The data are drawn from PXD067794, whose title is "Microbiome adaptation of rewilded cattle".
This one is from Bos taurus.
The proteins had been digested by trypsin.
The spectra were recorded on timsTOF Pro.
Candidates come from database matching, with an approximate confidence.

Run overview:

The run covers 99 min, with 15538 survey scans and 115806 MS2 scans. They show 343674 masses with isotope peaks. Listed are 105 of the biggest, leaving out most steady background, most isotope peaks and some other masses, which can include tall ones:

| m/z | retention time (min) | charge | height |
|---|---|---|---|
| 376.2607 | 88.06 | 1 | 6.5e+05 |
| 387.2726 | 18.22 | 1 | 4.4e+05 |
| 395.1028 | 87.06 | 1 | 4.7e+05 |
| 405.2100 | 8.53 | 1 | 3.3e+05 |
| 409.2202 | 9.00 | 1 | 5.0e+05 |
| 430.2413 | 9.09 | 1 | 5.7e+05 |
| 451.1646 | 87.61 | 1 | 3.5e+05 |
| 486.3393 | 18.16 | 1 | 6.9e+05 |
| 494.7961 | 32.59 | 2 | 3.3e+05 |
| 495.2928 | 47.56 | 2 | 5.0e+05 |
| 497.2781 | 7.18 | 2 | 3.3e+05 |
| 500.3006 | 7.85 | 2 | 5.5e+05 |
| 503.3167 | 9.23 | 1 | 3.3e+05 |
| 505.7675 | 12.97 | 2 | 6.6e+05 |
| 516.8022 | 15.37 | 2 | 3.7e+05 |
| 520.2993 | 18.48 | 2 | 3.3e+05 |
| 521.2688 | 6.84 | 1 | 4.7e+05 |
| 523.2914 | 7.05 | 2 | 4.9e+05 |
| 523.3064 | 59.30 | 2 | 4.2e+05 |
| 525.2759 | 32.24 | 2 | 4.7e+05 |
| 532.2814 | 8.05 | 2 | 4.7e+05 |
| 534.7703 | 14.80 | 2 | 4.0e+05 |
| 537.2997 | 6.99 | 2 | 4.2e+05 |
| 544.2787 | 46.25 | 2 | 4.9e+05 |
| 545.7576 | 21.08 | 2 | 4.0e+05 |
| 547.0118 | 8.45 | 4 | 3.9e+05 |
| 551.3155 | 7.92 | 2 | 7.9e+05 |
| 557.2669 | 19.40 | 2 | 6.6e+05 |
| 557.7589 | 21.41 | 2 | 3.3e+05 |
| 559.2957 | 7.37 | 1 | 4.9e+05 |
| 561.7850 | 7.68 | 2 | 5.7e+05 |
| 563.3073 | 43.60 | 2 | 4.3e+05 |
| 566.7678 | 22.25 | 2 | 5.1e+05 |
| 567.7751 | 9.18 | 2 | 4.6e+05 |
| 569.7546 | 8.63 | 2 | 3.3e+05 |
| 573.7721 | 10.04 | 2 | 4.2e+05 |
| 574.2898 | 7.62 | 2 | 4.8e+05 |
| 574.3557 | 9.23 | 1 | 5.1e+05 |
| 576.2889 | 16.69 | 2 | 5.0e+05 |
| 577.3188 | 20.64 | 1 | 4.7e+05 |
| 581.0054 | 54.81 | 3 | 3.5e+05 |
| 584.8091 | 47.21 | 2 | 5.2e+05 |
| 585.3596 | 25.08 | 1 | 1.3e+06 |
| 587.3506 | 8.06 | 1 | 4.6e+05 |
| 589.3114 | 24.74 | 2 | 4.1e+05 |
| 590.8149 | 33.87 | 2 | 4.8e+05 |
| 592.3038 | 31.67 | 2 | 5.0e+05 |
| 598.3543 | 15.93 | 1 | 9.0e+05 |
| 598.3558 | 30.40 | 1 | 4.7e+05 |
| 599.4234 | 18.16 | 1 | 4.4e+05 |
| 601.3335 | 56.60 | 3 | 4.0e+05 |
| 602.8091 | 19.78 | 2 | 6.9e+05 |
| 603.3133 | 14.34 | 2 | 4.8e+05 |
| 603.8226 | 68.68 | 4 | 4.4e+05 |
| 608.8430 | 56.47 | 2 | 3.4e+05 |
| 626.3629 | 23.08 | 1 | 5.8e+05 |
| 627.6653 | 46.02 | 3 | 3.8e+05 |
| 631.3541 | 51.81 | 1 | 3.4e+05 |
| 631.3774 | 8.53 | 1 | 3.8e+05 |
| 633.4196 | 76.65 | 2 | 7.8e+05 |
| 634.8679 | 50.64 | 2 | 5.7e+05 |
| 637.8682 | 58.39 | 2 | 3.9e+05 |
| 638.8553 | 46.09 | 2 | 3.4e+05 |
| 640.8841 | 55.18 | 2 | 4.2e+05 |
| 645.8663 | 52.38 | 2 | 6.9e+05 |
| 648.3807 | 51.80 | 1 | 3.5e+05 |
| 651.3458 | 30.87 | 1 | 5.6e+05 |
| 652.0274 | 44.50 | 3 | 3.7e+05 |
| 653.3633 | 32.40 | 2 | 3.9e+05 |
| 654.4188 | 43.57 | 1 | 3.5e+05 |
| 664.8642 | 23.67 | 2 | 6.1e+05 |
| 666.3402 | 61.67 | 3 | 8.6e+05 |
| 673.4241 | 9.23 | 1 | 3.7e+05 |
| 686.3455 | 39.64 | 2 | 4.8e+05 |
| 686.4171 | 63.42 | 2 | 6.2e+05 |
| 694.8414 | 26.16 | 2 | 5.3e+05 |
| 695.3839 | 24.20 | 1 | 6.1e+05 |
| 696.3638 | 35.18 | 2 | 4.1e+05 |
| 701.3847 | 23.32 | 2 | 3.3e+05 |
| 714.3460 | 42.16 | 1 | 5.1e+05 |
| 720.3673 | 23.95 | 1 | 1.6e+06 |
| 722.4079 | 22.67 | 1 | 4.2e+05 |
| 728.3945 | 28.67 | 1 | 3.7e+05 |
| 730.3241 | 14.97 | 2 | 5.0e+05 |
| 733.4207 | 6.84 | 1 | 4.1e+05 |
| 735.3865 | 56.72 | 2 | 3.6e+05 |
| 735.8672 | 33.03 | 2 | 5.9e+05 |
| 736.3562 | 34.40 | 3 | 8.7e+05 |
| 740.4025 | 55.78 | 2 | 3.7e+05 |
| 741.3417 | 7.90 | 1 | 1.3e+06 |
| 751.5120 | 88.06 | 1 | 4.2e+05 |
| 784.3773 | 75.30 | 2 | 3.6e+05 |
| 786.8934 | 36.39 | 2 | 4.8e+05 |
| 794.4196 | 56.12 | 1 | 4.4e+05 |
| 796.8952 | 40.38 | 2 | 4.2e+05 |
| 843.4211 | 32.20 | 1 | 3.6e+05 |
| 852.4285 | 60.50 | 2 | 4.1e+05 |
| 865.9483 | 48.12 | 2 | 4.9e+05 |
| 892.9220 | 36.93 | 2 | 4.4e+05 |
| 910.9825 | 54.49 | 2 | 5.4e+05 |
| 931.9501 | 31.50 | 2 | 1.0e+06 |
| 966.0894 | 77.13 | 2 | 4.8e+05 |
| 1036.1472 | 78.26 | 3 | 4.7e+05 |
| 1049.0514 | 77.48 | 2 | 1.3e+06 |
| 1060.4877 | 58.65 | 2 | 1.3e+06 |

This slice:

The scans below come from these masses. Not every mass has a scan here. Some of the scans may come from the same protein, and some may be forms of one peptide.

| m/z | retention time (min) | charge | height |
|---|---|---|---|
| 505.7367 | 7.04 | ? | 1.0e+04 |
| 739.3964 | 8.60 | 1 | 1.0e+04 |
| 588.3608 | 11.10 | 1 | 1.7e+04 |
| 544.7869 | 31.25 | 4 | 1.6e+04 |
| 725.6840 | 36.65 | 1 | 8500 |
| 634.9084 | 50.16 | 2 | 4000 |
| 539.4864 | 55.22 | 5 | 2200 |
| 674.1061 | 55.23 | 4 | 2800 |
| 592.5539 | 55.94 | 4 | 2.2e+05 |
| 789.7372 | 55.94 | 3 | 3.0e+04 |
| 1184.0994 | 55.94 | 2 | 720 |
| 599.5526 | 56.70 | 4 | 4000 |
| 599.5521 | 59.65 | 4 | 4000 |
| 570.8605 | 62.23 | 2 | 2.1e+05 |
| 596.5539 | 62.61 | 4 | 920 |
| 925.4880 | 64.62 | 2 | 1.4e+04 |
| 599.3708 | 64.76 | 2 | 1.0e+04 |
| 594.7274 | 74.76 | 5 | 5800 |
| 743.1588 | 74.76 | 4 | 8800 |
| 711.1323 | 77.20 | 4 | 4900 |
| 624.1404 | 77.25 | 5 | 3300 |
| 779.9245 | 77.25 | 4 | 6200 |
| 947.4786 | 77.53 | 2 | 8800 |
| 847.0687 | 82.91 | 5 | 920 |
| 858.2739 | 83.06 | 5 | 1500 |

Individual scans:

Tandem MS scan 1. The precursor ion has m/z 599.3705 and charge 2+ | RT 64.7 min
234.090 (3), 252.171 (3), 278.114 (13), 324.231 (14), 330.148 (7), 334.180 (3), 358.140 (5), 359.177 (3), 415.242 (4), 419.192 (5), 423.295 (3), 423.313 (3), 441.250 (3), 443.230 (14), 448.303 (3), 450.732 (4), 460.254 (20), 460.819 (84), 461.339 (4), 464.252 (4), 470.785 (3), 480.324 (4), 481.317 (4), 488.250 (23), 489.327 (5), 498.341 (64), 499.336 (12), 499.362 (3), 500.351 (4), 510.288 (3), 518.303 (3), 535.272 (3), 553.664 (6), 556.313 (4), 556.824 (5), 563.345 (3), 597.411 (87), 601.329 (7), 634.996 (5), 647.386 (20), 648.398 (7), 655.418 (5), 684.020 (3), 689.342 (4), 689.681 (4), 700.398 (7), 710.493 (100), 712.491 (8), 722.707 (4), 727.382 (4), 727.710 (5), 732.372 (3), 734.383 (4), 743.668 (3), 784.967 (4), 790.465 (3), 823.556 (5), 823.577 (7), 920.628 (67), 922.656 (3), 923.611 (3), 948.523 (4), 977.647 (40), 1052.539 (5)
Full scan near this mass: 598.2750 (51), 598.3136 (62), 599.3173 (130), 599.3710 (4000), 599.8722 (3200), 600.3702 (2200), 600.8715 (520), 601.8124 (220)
Top hit: [Carbamidomethyl]-YGPIIVPIIR
Confidence in the match: 0.85
Next best: other - 0.15
Source protein: Cathelicidin-5 (CATHL5, P54229)
Matched peaks: 498.34 y4, 597.41 y5, 710.49 y6, 823.58 y7, 920.63 y8, 460.82 y8^2, 977.65 y9, 489.33 y9^2, 278.11 b2, 488.25 b4, 601.33 b5, 700.40 b6, 481.32 y4-17, 460.25 a4, 324.23 PII internal, 423.30 PIIV internal

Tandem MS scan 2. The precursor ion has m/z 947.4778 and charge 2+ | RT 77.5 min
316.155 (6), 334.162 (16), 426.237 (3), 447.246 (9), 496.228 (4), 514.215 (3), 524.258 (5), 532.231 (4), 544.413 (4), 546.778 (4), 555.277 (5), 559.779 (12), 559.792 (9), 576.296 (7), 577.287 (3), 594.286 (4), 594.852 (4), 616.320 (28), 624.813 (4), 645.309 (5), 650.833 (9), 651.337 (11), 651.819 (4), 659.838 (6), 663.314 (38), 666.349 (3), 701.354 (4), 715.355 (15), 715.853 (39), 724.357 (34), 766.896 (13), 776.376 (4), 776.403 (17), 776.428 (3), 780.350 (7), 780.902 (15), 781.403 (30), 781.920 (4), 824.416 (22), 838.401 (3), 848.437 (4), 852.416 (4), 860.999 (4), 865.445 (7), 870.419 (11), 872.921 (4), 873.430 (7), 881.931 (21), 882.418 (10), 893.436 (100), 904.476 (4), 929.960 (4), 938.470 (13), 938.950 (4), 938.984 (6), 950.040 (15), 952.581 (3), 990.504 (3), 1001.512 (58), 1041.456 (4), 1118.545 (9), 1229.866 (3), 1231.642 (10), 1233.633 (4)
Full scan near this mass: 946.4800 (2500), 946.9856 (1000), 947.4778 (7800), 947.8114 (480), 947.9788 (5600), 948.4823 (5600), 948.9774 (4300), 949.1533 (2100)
Top hit: AVEHLDDLPGALSELSDL
Confidence in the match: 0.99
Source protein: Hemoglobin subunit alpha (HBA, P01966) (or a close relative)
Matched peaks: 334.16 y3, 447.25 y4, 576.30 y5, 663.31 y6, 776.40 y7, 904.48 y9, 1001.51 y10, 780.35 b7, 893.44 b8, 990.50 b9, 524.26 b10^2, 1118.55 b11, 559.78 b11^2, 1231.64 b12, 616.32 b12^2, 659.84 b13^2, 724.36 b14^2, 780.90 b15^2, 824.42 b16^2, 881.93 b17^2, 316.16 y3-18, 645.31 y6-18, 650.83 b13-18^2, 715.36 b14-18^2, 872.92 b17-18^2, 865.45 a8, 938.47 precursor-18^2, 938.95 precursor-17^2, 426.24 PGALS internal, 555.28 PGALSE internal, 651.34 b13-18^2 isotope, 873.43 b17-18^2 isotope

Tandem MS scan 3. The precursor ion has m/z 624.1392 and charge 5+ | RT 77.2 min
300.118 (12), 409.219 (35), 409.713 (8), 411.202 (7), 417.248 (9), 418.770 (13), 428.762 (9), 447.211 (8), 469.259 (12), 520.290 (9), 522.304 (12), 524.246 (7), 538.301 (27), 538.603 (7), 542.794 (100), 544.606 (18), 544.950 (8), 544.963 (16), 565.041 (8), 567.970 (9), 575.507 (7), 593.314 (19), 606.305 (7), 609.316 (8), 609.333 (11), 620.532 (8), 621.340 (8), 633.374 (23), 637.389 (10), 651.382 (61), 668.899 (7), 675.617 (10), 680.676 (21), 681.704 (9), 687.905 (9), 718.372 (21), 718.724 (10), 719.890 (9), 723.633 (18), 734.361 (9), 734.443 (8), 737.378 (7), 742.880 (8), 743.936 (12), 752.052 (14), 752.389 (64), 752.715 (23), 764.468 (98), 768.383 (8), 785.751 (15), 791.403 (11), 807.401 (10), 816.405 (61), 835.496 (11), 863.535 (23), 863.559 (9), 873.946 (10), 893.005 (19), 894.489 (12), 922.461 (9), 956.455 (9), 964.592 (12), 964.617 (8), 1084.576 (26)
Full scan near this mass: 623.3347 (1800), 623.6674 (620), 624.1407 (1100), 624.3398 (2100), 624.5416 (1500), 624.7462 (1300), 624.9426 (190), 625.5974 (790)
Top hit: LLSHSLLVTLASHLPSDFTPAVHASLDKF
Confidence in the match: 0.90
Source protein: Hemoglobin subunit alpha (HBA, P01966) (or a close relative)
Matched peaks: 609.33 y5, 409.22 y7^2, 1084.58 y10, 542.79 y10^2, 593.31 y11^2, 816.41 y15^2, 544.61 y15^3, 680.68 y19^3, 718.37 y20^3, 752.05 y21^3, 538.30 b5, 651.38 b6, 764.47 b7, 863.54 b8, 964.59 b9, 835.50 b16^2, 893.01 b17^2, 807.40 y15-18^2, 520.29 b5-18, 633.37 b6-18, 734.44 b14-18^2, 620.53 precursor-18^5, 300.12 PSD internal

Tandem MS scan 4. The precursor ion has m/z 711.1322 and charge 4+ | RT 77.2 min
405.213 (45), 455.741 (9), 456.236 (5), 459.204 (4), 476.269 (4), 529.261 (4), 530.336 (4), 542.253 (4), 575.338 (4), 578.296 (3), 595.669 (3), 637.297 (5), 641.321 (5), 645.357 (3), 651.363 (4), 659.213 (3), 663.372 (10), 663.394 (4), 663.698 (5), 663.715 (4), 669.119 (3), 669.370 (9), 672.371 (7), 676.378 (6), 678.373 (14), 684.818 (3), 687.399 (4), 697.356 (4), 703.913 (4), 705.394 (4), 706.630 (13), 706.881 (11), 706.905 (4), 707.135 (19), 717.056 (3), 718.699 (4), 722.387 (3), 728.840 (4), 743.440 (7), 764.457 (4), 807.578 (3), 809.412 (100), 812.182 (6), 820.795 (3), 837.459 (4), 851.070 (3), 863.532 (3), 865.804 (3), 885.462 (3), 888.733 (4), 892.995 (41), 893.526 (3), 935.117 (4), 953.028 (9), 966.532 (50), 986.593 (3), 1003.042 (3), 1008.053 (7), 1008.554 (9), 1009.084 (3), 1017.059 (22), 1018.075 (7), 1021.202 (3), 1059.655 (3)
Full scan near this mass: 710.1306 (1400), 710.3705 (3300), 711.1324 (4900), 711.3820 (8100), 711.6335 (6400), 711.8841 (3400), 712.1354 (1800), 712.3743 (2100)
Compared with scan 3, this peptide measures about 275.16 Da lighter. Recurring here: scan 3's b7, b8 and b17^2. Moved by the same mass, divided by the ion's charge: scan 3's y10 to 809.41 (y8 here), y10^2 to 405.21 (y8^2 here), y11^2 to 455.74 (y9^2 here).
Top hit: LLSHSLLVTLASHLPSDFTPAVHASLD
Confidence in the match: 0.90
Source protein: Hemoglobin subunit alpha (HBA, P01966) (or a close relative)
Matched peaks: 542.25 y5, 641.32 y6, 809.41 y8, 405.21 y8^2, 455.74 y9^2, 529.26 y10^2, 764.46 b7, 863.53 b8, 743.44 b14^2, 893.00 b17^2, 595.67 b17^3, 966.53 b18^2, 1017.06 b19^2, 678.37 b19^3, 865.80 b25^3, 1059.66 b10-18, 530.34 b10-18^2, 1008.05 b19-18^2, 706.63 precursor-18^4, 706.88 precursor-17^4, 707.14 precursor-17^4 isotope, 1008.55 b19-18^2 isotope

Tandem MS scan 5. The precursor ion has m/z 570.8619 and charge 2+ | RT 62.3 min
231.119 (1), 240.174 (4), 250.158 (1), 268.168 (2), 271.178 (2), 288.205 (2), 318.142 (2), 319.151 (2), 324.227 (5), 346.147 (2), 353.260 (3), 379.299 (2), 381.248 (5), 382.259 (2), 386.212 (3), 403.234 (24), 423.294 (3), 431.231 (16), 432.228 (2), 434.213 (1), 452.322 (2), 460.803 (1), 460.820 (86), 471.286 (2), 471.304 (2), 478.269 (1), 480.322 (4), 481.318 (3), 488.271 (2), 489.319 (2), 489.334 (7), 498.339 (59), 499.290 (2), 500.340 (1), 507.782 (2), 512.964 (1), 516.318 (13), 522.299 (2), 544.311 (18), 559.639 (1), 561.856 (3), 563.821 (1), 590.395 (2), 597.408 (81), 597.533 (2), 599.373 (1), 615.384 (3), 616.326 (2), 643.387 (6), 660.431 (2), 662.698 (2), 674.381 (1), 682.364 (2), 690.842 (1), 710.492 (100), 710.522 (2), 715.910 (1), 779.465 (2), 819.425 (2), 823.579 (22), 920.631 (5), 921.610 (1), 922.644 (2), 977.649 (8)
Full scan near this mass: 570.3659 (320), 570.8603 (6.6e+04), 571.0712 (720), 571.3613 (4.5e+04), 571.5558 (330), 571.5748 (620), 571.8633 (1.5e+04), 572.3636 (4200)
Compared with scan 1, this peptide measures about 57.02 Da lighter. Shared peaks include that scan's y4, y5, y6, y7, y8, y8^2, y9 and y9^2. Moved by the same mass: that scan's b4 to 431.23, b5 to 544.31, b6 to 643.39.
Top hit: YGPIIVPIIR
Confidence in the match: 0.99
Source protein: Cathelicidin-5 (CATHL5, P54229)
Matched peaks: 288.21 y2, 498.34 y4, 597.41 y5, 710.49 y6, 823.58 y7, 920.63 y8, 460.82 y8^2, 977.65 y9, 489.33 y9^2, 318.14 b3, 431.23 b4, 544.31 b5, 643.39 b6, 271.18 y2-17, 481.32 y4-17, 403.23 a4, 516.32 a5, 615.38 a6, 561.86 precursor-18^2, 268.17 GPI internal, 324.23 PII internal, 381.25 GPII internal, 423.29 PIIV internal

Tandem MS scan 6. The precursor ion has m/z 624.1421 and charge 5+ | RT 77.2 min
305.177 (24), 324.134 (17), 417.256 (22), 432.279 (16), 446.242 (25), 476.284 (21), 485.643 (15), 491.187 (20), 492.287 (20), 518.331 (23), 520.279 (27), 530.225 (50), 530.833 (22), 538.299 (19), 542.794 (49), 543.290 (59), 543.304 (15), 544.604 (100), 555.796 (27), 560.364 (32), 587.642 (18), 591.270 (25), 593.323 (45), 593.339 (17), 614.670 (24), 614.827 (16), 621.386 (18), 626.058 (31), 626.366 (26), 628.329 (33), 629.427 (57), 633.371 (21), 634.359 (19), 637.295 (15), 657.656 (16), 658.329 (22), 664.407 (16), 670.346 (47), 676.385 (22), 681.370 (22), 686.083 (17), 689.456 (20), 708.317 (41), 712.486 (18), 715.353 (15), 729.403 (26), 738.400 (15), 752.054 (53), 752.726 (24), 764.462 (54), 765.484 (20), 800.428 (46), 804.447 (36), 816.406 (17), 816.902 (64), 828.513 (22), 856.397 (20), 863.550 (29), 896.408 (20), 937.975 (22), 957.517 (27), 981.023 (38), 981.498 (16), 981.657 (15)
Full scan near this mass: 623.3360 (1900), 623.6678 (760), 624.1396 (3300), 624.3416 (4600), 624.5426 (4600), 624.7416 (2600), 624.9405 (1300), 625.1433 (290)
Same precursor as scan 3 and at about the same time. The peaks in common include scan 3's b5, b7, b8, y10^2, y11^2, y15^2, y15^3 and y21^3.
Top hit: LLSHSLLVTLASHLPSDFTPAVHASLDKF
Confidence in the match: 0.60
Next best: other - 0.40
Source protein: Hemoglobin subunit alpha (HBA, P01966) (or a close relative), if the peptide is right
Matched peaks: 542.79 y10^2, 593.32 y11^2, 816.41 y15^2, 544.60 y15^3, 752.05 y21^3, 538.30 b5, 764.46 b7, 863.55 b8, 432.28 b8^2, 658.33 y12-17^2, 715.35 y13-18^2, 520.28 b5-18, 633.37 b6-18, 957.52 b18-18^2

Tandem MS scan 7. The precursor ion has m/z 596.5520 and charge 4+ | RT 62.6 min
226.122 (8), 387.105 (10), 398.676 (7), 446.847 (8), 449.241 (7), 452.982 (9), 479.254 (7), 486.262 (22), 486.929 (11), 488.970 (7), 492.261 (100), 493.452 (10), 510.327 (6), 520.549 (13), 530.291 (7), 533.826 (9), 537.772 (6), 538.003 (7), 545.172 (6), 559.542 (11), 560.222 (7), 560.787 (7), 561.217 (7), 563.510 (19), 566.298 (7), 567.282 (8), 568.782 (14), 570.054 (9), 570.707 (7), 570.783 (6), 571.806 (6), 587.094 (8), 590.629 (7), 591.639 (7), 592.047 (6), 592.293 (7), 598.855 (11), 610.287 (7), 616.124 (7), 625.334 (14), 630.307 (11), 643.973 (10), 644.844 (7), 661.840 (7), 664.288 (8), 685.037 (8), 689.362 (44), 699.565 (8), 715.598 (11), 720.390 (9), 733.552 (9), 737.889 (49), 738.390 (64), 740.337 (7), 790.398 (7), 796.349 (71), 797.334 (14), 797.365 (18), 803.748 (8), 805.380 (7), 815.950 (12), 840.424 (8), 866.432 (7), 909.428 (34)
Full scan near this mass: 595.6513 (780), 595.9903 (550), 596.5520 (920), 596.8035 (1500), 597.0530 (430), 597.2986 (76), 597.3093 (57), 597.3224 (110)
Top hit: AVEH[Oxidation]LDDLPGALSELSDLHAHK
Confidence in the match: 0.35
Next best: other - 0.65
Source protein: Hemoglobin subunit alpha (HBA, P01966) (or a close relative), if the peptide is right
Matched peaks: 492.26 y4, 720.39 y6, 568.78 y10^2, 625.33 y11^2, 689.36 y13^2, 737.89 y14^2, 566.30 b5, 796.35 b7, 398.68 b7^2, 909.43 b8, 790.40 y7-17, 592.05 precursor-18^4, 592.29 precursor-17^4, 738.39 y14^2 isotope

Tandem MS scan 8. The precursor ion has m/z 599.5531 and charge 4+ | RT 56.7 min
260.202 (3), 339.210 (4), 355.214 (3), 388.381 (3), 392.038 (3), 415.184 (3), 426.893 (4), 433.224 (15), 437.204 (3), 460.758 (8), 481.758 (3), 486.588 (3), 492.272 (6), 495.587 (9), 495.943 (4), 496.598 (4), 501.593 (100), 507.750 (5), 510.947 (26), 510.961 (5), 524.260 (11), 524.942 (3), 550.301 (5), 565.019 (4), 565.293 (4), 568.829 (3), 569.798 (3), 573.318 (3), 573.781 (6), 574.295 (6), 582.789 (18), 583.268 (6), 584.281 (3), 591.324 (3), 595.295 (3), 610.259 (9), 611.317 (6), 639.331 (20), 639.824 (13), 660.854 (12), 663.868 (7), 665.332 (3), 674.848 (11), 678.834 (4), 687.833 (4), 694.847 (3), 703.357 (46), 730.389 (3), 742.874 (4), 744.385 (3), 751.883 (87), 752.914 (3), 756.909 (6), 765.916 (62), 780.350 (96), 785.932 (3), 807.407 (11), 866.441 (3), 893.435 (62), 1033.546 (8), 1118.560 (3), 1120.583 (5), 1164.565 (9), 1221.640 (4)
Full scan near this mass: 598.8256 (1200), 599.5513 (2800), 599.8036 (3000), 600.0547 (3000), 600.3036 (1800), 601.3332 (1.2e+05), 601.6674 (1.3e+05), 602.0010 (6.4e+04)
Against scan 2, this peptide measures about 501.24 Da heavier. The peaks in common include scan 2's b7, b8, b10^2 and b11. Moved by the same mass: scan 2's y6 to 1164.57 (y10 here).
Top hit: AVEHLDDLPGALS[Formyl]ELSDLHAHK
Confidence in the match: 0.85
Next best: other - 0.15
Source protein: Hemoglobin subunit alpha (HBA, P01966) (or a close relative)
Matched peaks: 355.21 y3, 492.27 y4, 807.41 y7, 460.76 y8^2, 1164.57 y10, 582.79 y10^2, 639.33 y11^2, 674.85 y12^2, 703.36 y13^2, 751.88 y14^2, 501.59 y14^3, 550.30 b5, 665.33 b6, 780.35 b7, 893.44 b8, 524.26 b10^2, 1118.56 b11, 573.78 y10-18^2, 694.85 y13-17^2, 742.87 y14-18^2, 595.30 precursor-17^4

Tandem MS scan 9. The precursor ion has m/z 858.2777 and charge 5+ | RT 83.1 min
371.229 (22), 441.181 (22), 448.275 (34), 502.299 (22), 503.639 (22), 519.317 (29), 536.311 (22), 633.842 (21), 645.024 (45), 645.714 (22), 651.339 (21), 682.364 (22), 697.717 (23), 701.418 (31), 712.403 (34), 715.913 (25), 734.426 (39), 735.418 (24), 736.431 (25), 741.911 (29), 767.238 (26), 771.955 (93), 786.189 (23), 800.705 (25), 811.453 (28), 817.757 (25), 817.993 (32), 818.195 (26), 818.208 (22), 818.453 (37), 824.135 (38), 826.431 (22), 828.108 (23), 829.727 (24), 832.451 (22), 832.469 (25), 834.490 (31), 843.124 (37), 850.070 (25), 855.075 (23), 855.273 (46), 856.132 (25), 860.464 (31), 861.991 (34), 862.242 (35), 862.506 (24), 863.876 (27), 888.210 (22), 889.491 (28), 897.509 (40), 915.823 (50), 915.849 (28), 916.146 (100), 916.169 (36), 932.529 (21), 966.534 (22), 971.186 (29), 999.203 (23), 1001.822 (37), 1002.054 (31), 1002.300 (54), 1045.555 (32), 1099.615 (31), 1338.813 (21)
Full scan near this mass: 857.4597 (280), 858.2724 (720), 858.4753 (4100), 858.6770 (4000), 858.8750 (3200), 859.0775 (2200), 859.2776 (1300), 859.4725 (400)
Top hit: not identified

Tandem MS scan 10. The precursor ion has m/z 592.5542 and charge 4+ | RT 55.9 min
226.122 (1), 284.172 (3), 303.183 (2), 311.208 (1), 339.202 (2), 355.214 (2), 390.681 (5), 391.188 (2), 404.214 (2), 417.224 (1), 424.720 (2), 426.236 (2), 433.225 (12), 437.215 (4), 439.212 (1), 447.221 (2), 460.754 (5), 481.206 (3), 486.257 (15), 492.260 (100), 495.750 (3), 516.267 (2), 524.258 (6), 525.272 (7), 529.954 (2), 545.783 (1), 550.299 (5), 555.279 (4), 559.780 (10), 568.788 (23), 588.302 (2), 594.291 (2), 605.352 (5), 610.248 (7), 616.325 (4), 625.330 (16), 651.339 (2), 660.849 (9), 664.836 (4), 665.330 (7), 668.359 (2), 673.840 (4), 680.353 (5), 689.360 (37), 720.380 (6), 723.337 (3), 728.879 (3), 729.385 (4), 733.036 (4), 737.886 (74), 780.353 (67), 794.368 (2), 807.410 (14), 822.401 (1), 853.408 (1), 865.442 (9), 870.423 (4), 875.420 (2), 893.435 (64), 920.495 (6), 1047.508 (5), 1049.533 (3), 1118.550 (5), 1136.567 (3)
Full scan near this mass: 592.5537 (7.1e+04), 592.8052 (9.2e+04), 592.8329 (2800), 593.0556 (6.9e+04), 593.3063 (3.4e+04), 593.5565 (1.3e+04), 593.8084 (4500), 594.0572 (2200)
Relative to scan 8, this peptide measures about 28.00 Da lighter. The peaks in common include scan 8's b6, b7, b8, b10^2, b11, y3, y7 and y8^2. Moved by the same mass, divided by the ion's charge: scan 8's y10 to 1136.57, y10^2 to 568.79, y11^2 to 625.33, y12^2 to 660.85, y13^2 to 689.36.
Top hit: AVEHLDDLPGALSELSDLHAHK
Confidence in the match: 0.99
Source protein: Hemoglobin subunit alpha (HBA, P01966) (or a close relative)
Matched peaks: 284.17 y2, 355.21 y3, 605.35 y5, 303.18 y5^2, 720.38 y6, 807.41 y7, 404.21 y7^2, 920.50 y8, 460.75 y8^2, 1049.53 y9, 525.27 y9^2, 1136.57 y10, 568.79 y10^2, 625.33 y11^2, 417.22 y11^3, 660.85 y12^2, 689.36 y13^2, 737.89 y14^2, 529.95 y15^3, 733.04 y20^3, 437.22 b4, 550.30 b5, 665.33 b6, 780.35 b7, 390.68 b7^2, 893.44 b8, 447.22 b8^2, 495.75 b9^2, 1047.51 b10, 524.26 b10^2, 1118.55 b11, 559.78 b11^2, 616.33 b12^2, 516.27 y9-18^2, 680.35 y13-18^2, 728.88 y14-18^2, 875.42 b8-18, 865.44 a8, 588.30 precursor-17^4, 339.20 LPGA internal, 426.24 PGALS internal, 481.21 HLDD internal, 555.28 PGALSE internal, 729.39 y14-18^2 isotope

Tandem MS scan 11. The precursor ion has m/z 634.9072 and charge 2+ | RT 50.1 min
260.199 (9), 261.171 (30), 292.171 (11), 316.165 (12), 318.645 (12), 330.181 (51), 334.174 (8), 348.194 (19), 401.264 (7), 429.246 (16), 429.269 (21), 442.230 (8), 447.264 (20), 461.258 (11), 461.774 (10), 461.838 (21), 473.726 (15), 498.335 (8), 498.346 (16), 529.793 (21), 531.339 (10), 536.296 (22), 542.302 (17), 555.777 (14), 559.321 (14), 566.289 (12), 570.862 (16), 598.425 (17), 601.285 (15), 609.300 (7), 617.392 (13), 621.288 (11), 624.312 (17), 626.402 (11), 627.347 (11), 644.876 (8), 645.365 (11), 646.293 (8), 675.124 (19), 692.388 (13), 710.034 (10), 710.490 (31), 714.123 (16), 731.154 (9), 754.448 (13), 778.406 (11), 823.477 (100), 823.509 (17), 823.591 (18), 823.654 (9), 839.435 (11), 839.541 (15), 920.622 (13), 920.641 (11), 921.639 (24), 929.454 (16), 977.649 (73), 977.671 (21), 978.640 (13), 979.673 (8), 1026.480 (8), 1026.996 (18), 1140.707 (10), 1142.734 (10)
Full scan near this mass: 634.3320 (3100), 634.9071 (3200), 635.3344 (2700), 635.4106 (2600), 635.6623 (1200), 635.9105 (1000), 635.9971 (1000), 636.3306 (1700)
Against scan 5, the neutral mass is about 128.09 Da heavier. Shared peaks include that scan's y4, y6, y7, y8 and y9. Moved by the same mass: scan 5's b4 to 559.32 (b5 here).
Top hit: KYGPIIVPIIR
Confidence in the match: 0.99
Source protein: Cathelicidin-5 (CATHL5, P54229)
Matched peaks: 498.34 y4, 710.49 y6, 823.59 y7, 920.62 y8, 977.65 y9, 1140.71 y10, 570.86 y10^2, 292.17 b2, 559.32 b5, 542.30 b5-17, 754.45 b7-17, 626.40 precursor-17^2

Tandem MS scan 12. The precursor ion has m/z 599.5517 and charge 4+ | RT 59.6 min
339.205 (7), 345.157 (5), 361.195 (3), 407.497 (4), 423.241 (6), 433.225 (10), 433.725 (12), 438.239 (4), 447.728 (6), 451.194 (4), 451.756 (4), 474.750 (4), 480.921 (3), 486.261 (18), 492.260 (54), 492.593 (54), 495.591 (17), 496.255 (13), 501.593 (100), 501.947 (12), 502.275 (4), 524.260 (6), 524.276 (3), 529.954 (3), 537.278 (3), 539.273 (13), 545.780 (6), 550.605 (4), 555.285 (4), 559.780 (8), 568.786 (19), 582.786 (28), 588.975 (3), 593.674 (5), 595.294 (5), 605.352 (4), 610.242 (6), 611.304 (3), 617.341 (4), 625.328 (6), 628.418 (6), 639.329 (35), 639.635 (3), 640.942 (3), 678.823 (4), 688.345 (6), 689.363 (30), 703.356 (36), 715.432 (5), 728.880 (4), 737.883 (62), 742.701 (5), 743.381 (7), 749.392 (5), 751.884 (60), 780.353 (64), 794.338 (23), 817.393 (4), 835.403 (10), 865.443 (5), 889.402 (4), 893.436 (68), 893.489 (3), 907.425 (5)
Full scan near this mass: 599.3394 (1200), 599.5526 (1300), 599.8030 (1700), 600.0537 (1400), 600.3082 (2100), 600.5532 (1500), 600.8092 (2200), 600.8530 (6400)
Same precursor as scan 8, but 3 min later. A modification may sit on another residue here, which would move the fragments between the two sites. Shared peaks include scan 8's b7, b8, b10^2, y10^2, y11^2, y13^2, y14^2 and y14^3.
Top hit: AVEHLDDLPGALSELS[Formyl]DLHAHK
Confidence in the match: 0.85
Next best: other - 0.15
Source protein: Hemoglobin subunit alpha (HBA, P01966) (or a close relative)
Matched peaks: 605.35 y5, 835.40 y7, 474.75 y8^2, 539.27 y9^2, 582.79 y10^2, 639.33 y11^2, 703.36 y13^2, 751.88 y14^2, 501.59 y14^3, 780.35 b7, 893.44 b8, 524.26 b10^2, 559.78 b11^2, 817.39 y7-18, 743.38 y14-17^2, 865.44 a8, 595.29 precursor-17^4, 339.21 LPGA internal

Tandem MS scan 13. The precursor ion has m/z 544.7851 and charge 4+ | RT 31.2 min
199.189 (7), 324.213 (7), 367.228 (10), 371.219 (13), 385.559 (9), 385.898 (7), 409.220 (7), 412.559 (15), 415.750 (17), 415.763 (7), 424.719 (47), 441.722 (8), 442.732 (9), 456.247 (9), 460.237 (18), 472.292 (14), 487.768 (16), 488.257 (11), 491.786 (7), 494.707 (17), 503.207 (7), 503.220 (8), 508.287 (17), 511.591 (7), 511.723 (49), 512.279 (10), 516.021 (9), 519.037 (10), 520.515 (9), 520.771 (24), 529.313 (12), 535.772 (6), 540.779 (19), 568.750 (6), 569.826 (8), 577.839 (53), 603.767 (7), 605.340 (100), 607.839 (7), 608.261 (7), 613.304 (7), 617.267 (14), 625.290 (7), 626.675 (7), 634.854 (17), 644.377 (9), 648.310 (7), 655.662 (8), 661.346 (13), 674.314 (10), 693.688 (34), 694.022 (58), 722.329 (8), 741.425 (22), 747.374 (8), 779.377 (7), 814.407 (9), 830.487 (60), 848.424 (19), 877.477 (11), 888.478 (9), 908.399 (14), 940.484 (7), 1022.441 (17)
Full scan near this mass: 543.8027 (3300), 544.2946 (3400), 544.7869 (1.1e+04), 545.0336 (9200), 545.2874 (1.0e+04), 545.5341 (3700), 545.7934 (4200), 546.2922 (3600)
Top hit: PPPKEDDENPNIPKPVSFR
Confidence in the match: 0.90
Source protein: Cathelicidin-5 (CATHL5, P54229) (or a close relative)
Matched peaks: 409.22 y3, 508.29 y4, 605.34 y5, 367.23 y6^2, 830.49 y7, 415.75 y7^2, 472.29 y8^2, 529.31 y9^2, 577.84 y10^2, 385.56 y10^3, 634.85 y11^2, 814.41 y14^2, 661.35 y17^3, 693.69 y18^3, 520.52 y18^4, 908.40 b8, 1022.44 b9, 511.72 b9^2, 617.27 b11^2, 722.33 b13^2, 503.21 b9-17^2, 608.26 b11-18^2, 694.02 y18^3 isotope

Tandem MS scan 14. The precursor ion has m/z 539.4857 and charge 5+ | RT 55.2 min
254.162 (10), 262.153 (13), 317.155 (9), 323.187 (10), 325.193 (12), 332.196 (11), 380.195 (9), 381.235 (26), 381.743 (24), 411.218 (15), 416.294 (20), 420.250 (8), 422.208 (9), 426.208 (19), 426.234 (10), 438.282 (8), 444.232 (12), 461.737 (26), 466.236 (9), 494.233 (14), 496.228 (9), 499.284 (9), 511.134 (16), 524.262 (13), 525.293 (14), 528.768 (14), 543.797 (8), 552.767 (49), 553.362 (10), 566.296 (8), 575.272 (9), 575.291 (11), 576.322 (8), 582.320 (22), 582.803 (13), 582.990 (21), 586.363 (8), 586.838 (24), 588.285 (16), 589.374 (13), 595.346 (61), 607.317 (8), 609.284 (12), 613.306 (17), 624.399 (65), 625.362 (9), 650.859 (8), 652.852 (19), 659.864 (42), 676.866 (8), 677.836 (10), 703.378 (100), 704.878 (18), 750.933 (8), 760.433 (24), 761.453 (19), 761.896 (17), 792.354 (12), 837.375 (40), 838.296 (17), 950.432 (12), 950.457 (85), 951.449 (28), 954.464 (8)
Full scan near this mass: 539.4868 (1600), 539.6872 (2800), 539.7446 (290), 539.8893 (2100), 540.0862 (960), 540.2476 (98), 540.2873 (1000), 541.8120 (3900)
Top hit: [Carbamidomethyl]-AVEHLDDLPGALSELSDLHAHKLR
Confidence in the match: 0.50
Next best: AVEH[Carbamidomethyl]LDDLPGALSELSDLHAHKLR - 0.15; other - 0.35
Source protein: Hemoglobin subunit alpha (HBA, P01966) (or a close relative), if the peptide is right
Matched peaks, assuming the first: 416.29 y3, 553.36 y4, 624.40 y5, 761.45 y6, 381.24 y6^2, 595.35 y10^2, 659.86 y11^2, 703.38 y12^2, 494.23 b4, 607.32 b5, 837.38 b7, 950.46 b8, 524.26 b9^2, 552.77 b10^2, 588.29 b11^2, 586.84 y10-17^2, 650.86 y11-18^2, 380.20 EHL internal, 426.23 PGALS internal

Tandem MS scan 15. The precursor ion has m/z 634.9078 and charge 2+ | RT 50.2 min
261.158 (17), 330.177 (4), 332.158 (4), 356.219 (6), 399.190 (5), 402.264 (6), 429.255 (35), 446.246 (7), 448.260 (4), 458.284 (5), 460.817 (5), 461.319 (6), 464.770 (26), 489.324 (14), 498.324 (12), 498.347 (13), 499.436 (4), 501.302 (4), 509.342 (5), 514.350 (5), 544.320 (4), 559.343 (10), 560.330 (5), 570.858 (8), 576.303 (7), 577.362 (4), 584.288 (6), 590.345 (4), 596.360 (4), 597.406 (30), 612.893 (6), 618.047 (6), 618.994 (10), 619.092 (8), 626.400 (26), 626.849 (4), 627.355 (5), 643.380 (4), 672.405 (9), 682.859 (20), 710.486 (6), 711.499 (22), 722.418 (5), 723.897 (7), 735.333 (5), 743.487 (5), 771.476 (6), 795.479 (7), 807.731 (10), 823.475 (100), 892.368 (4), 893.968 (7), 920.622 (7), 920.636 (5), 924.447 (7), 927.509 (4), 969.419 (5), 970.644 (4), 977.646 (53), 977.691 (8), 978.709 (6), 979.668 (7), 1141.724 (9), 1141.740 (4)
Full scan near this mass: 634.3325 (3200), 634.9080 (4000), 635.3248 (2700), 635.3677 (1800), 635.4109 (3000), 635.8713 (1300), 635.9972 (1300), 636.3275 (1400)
The same precursor as scan 11 and at about the same time. The peaks in common include that scan's y4, y6, y8, y9 and y10^2.
Top hit: KYGPIIVPIIR
Confidence in the match: 0.99
Source protein: Cathelicidin-5 (CATHL5, P54229)
Matched peaks: 498.35 y4, 597.41 y5, 710.49 y6, 920.62 y8, 460.82 y8^2, 977.65 y9, 489.32 y9^2, 570.86 y10^2, 446.25 b4, 672.41 b6, 771.48 b7, 332.16 b3-17, 626.40 precursor-17^2

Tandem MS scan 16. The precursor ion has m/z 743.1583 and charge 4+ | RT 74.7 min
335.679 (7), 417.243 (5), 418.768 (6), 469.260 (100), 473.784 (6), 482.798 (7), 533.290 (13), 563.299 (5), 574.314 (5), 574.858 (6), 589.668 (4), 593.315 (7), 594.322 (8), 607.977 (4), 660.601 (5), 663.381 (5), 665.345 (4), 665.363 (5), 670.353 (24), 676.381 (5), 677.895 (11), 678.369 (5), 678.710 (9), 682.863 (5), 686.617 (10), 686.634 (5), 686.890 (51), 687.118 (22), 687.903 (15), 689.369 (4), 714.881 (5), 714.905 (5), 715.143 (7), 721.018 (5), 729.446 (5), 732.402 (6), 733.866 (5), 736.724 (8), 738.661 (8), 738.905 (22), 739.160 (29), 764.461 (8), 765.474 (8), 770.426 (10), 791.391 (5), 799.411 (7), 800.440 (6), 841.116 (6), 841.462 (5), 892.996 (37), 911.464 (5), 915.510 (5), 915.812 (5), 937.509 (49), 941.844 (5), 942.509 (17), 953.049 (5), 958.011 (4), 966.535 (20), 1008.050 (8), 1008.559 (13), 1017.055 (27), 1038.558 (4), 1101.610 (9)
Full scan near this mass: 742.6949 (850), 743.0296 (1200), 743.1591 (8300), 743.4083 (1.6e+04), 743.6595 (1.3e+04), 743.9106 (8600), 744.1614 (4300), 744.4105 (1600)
Relative to scan 4, this peptide measures about 128.10 Da heavier. The peaks in common include that scan's b7, b17^2, b18^2, b19^2 and b19^3. Shifted by that mass, divided by the ion's charge: scan 4's y5 to 670.35 (y6 here), y8 to 937.51 (y9 here), y8^2 to 469.26 (y9^2 here), y10^2 to 593.32 (y11^2 here).
Top hit: LLSHSLLVTLASHLPSDFTPAVHASLDK
Confidence in the match: 0.90
Source protein: Hemoglobin subunit alpha (HBA, P01966) (or a close relative)
Matched peaks: 533.29 y5, 670.35 y6, 335.68 y6^2, 937.51 y9, 469.26 y9^2, 1038.56 y10, 593.32 y11^2, 799.41 y15^2, 911.46 y17^2, 607.98 y17^3, 686.62 y26^4, 714.88 y27^4, 764.46 b7, 482.80 b9^2, 574.86 b11^2, 686.89 b13^2, 893.00 b17^2, 966.54 b18^2, 1017.06 b19^2, 678.37 b19^3, 941.84 b27^3, 733.87 y14-18^2, 473.78 b9-18^2, 677.90 b13-18^2, 1008.05 b19-18^2, 738.66 precursor-18^4, 738.91 precursor-17^4, 739.16 precursor-17^4 isotope, 1008.56 b19-18^2 isotope

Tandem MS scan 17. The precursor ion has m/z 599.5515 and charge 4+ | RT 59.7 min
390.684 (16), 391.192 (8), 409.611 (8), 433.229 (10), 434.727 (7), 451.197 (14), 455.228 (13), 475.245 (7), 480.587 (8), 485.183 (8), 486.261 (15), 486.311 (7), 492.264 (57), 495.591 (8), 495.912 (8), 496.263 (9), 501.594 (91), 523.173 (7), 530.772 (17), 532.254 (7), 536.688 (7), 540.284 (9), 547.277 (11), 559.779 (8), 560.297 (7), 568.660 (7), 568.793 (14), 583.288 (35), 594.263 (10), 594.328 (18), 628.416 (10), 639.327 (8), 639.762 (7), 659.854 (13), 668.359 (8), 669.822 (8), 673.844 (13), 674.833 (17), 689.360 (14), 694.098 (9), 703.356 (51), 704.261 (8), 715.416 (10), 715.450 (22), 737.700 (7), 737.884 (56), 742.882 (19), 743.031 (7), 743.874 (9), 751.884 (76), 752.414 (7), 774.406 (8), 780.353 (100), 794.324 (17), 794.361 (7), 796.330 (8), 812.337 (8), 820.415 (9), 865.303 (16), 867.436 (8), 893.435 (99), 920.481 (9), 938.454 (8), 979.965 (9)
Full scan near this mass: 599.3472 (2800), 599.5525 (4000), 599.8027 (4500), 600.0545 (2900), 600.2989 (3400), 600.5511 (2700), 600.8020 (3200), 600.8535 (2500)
Top hit: AVEHLDDLPGALS[Formyl]ELSDLHAHK
Confidence in the match: 0.25
Next best: AVEHLDDLPGALSELS[Formyl]DLHAHK - 0.10; other - 0.65
Source protein: Hemoglobin subunit alpha (HBA, P01966) (or a close relative), if the peptide is right
Matched peaks, assuming the first: 492.26 y4, 920.48 y8, 639.33 y11^2, 674.83 y12^2, 703.36 y13^2, 751.88 y14^2, 501.59 y14^3, 780.35 b7, 390.68 b7^2, 893.44 b8, 559.78 b11^2, 673.84 b13^2, 475.25 y4-17, 742.88 y14-18^2

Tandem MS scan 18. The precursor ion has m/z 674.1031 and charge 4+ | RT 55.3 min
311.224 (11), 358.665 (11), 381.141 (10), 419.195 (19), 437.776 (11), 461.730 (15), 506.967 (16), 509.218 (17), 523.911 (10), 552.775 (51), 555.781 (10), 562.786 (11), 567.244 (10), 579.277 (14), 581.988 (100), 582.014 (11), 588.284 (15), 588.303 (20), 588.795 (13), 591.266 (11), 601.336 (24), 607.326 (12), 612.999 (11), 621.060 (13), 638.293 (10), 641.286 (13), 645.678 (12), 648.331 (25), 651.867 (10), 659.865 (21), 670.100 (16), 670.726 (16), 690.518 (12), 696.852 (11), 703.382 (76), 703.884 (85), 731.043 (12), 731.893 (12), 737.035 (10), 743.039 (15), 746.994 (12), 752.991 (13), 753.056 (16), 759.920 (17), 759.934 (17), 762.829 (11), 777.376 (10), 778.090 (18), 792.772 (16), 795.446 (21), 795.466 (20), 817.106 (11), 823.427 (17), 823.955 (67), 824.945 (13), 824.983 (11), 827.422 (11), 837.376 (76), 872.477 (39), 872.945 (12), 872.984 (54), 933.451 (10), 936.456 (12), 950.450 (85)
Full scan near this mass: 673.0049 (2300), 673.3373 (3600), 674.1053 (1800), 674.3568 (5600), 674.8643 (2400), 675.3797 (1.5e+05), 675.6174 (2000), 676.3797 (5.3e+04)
Top hit: AVEH[Carbamidomethyl]LDDLPGALSELSDLHAHKLR
Confidence in the match: 0.20
Next best: [Carbamidomethyl]-AVEHLDDLPGALSELSDLHAHKLR - 0.05; other - 0.75
Source protein: Hemoglobin subunit alpha (HBA, P01966) (or a close relative), if the peptide is right
Matched peaks, assuming the first: 437.78 y7^2, 659.87 y11^2, 703.38 y12^2, 759.92 y13^2, 795.45 y14^2, 823.96 y15^2, 872.48 y16^2, 581.99 y16^3, 607.33 b5, 837.38 b7, 419.20 b7^2, 950.45 b8, 552.78 b10^2, 588.28 b11^2, 579.28 b11-18^2, 703.88 y12^2 isotope, 872.98 y16^2 isotope

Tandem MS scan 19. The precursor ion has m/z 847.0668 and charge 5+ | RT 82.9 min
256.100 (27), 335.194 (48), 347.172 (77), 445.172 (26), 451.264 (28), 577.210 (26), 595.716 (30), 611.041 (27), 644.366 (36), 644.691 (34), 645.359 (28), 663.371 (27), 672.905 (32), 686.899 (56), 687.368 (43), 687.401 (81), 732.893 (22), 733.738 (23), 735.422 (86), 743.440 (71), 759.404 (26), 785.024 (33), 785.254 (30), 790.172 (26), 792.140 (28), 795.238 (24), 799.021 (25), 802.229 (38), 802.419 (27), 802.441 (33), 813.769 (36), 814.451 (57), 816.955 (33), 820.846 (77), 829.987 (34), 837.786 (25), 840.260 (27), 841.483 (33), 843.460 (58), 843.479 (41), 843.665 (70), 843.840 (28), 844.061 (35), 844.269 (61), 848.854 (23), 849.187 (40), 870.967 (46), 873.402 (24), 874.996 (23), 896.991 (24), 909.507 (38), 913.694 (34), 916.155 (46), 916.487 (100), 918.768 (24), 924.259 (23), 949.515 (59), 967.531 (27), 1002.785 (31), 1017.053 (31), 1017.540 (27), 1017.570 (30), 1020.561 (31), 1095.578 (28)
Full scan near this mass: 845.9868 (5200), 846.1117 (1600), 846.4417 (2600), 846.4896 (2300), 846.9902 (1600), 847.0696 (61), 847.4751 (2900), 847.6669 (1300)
Top hit: LLSHSLLVTLASHLPSDFTPAVHASLDKFLAN[Deamidated]VSTVLTSK
Confidence in the match: 0.55
Next best: other - 0.45
Source protein: Hemoglobin subunit alpha (HBA, P01966) (or a close relative), if the peptide is right
Matched peaks: 335.19 y3, 735.42 y7, 949.52 y9, 1020.56 y10, 733.74 y21^3, 916.16 y26^3, 451.26 b4, 686.90 b13^2, 743.44 b14^2, 644.69 b18^3, 1017.05 b19^2, 843.46 precursor-18^5, 843.67 precursor-17^5, 687.40 b13^2 isotope, 916.49 y26^3 isotope

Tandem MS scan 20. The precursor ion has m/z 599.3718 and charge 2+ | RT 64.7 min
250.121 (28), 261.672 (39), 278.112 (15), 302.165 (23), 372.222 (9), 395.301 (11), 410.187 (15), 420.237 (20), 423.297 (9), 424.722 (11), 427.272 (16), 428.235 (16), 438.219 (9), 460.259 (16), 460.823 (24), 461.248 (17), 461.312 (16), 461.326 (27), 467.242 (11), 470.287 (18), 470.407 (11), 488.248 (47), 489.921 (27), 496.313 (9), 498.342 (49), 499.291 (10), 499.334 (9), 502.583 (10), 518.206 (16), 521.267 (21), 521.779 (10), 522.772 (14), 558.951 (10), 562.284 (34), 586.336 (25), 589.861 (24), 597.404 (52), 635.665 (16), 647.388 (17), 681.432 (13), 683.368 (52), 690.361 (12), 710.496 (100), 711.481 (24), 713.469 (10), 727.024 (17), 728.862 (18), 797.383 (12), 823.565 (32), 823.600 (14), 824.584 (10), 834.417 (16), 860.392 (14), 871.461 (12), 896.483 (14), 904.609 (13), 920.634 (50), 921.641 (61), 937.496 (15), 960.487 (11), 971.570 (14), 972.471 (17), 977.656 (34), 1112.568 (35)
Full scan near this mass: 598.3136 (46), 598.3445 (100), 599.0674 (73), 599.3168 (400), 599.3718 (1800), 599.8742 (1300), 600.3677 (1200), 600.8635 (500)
Same precursor as scan 1 and at about the same time. Recurring here: scan 1's b4, y4, y5, y6, y7, y8, y8^2 and y9.
Top hit: [Carbamidomethyl]-YGPIIVPIIR
Confidence in the match: 0.90
Source protein: Cathelicidin-5 (CATHL5, P54229)
Matched peaks: 498.34 y4, 597.40 y5, 710.50 y6, 823.57 y7, 920.63 y8, 460.82 y8^2, 977.66 y9, 278.11 b2, 488.25 b4, 250.12 a2, 460.26 a4, 423.30 PIIV internal, 461.33 y8^2 isotope

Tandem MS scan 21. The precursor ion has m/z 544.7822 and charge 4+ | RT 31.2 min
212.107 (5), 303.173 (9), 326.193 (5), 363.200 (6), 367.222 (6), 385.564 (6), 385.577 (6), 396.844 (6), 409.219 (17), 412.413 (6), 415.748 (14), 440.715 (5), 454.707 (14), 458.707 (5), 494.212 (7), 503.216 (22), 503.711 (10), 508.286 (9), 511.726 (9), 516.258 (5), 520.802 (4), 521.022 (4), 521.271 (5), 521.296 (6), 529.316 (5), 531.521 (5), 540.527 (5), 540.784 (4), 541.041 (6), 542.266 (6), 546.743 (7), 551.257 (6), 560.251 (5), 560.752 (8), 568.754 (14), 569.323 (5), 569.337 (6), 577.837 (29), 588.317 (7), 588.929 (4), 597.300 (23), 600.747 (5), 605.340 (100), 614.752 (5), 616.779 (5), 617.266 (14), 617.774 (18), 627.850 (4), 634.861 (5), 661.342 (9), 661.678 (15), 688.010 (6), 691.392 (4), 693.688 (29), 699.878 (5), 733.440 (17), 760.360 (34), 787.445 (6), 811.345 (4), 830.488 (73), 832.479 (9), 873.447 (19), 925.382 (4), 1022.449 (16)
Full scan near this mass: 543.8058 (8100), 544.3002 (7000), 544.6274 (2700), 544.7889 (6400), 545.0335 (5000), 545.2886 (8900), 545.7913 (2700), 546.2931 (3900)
Same precursor as scan 13 and at about the same time. The peaks in common include scan 13's y7, y7^2, y9^2, y10^2, y10^3, y11^2, y17^3 and y18^3.
Top hit: PPPKEDDENPNIPKPVSFR
Confidence in the match: 0.99
Source protein: Cathelicidin-5 (CATHL5, P54229) (or a close relative)
Matched peaks: 409.22 y3, 508.29 y4, 605.34 y5, 303.17 y5^2, 733.44 y6, 367.22 y6^2, 830.49 y7, 415.75 y7^2, 529.32 y9^2, 577.84 y10^2, 385.56 y10^3, 634.86 y11^2, 661.34 y17^3, 693.69 y18^3, 454.71 b8^2, 1022.45 b9, 511.73 b9^2, 560.25 b10^2, 617.27 b11^2, 588.32 y5-17, 520.80 y9-17^2, 569.32 y10-17^2, 503.22 b9-17^2, 540.53 precursor-17^4, 661.68 y17^3 isotope

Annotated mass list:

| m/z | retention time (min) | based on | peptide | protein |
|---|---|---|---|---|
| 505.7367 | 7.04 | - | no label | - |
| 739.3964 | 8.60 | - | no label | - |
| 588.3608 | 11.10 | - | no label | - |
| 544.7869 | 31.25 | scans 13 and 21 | PPPKEDDENPNIPKPVSFR | CATHL5 (or a close relative) |
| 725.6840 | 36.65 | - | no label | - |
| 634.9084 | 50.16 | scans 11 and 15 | KYGPIIVPIIR | CATHL5 |
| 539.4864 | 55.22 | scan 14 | [Carbamidomethyl]-AVEHLDDLPGALSELSDLHAHKLR (uncertain) | HBA (or a close relative), if the peptide is right |
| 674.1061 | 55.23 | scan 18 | AVEH[Carbamidomethyl]LDDLPGALSELSDLHAHKLR (only a guess) | HBA (or a close relative), if the peptide is right |
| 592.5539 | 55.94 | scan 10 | AVEHLDDLPGALSELSDLHAHK | HBA (or a close relative) |
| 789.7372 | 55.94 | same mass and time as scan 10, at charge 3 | AVEHLDDLPGALSELSDLHAHK | HBA (or a close relative) |
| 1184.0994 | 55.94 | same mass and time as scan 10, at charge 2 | AVEHLDDLPGALSELSDLHAHK | HBA (or a close relative) |
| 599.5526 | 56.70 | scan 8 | AVEHLDDLPGALS[Formyl]ELSDLHAHK | HBA (or a close relative) |
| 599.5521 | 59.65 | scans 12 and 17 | AVEHLDDLPGALSELS[Formyl]DLHAHK | HBA (or a close relative) |
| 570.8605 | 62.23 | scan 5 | YGPIIVPIIR | CATHL5 |
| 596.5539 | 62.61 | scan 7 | AVEH[Oxidation]LDDLPGALSELSDLHAHK (only a guess) | HBA (or a close relative), if the peptide is right |
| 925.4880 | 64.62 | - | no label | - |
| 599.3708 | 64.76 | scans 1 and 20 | [Carbamidomethyl]-YGPIIVPIIR | CATHL5 |
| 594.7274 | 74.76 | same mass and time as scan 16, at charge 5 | LLSHSLLVTLASHLPSDFTPAVHASLDK | HBA (or a close relative) |
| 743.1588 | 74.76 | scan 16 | LLSHSLLVTLASHLPSDFTPAVHASLDK | HBA (or a close relative) |
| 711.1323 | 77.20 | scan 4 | LLSHSLLVTLASHLPSDFTPAVHASLD | HBA (or a close relative) |
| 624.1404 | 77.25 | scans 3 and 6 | LLSHSLLVTLASHLPSDFTPAVHASLDKF | HBA (or a close relative) |
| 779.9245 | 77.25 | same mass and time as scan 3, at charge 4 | LLSHSLLVTLASHLPSDFTPAVHASLDKF | HBA (or a close relative) |
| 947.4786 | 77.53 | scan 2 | AVEHLDDLPGALSELSDL | HBA (or a close relative) |
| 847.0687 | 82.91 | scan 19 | LLSHSLLVTLASHLPSDFTPAVHASLDKFLAN[Deamidated]VSTVLTSK (uncertain) | HBA (or a close relative), if the peptide is right |
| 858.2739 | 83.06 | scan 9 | no label | - |

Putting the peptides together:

- Scans 1, 5, 11, 13, 15, 20 and 21: 3 peptides of Cathelicidin-5 (CATHL5, P54229). These scans cover residues 62-80 and 147-157 of its 159 residues. 1 of the peptides could also come from a close relative.
- Scans 2, 3, 4, 8, 10, 12 and 16: 5 peptides of Hemoglobin subunit alpha (HBA, P01966). These scans cover residues 70-91 and 101-129 of its 142 residues. Scans 6, 7, 14, 17, 18 and 19 may belong here too.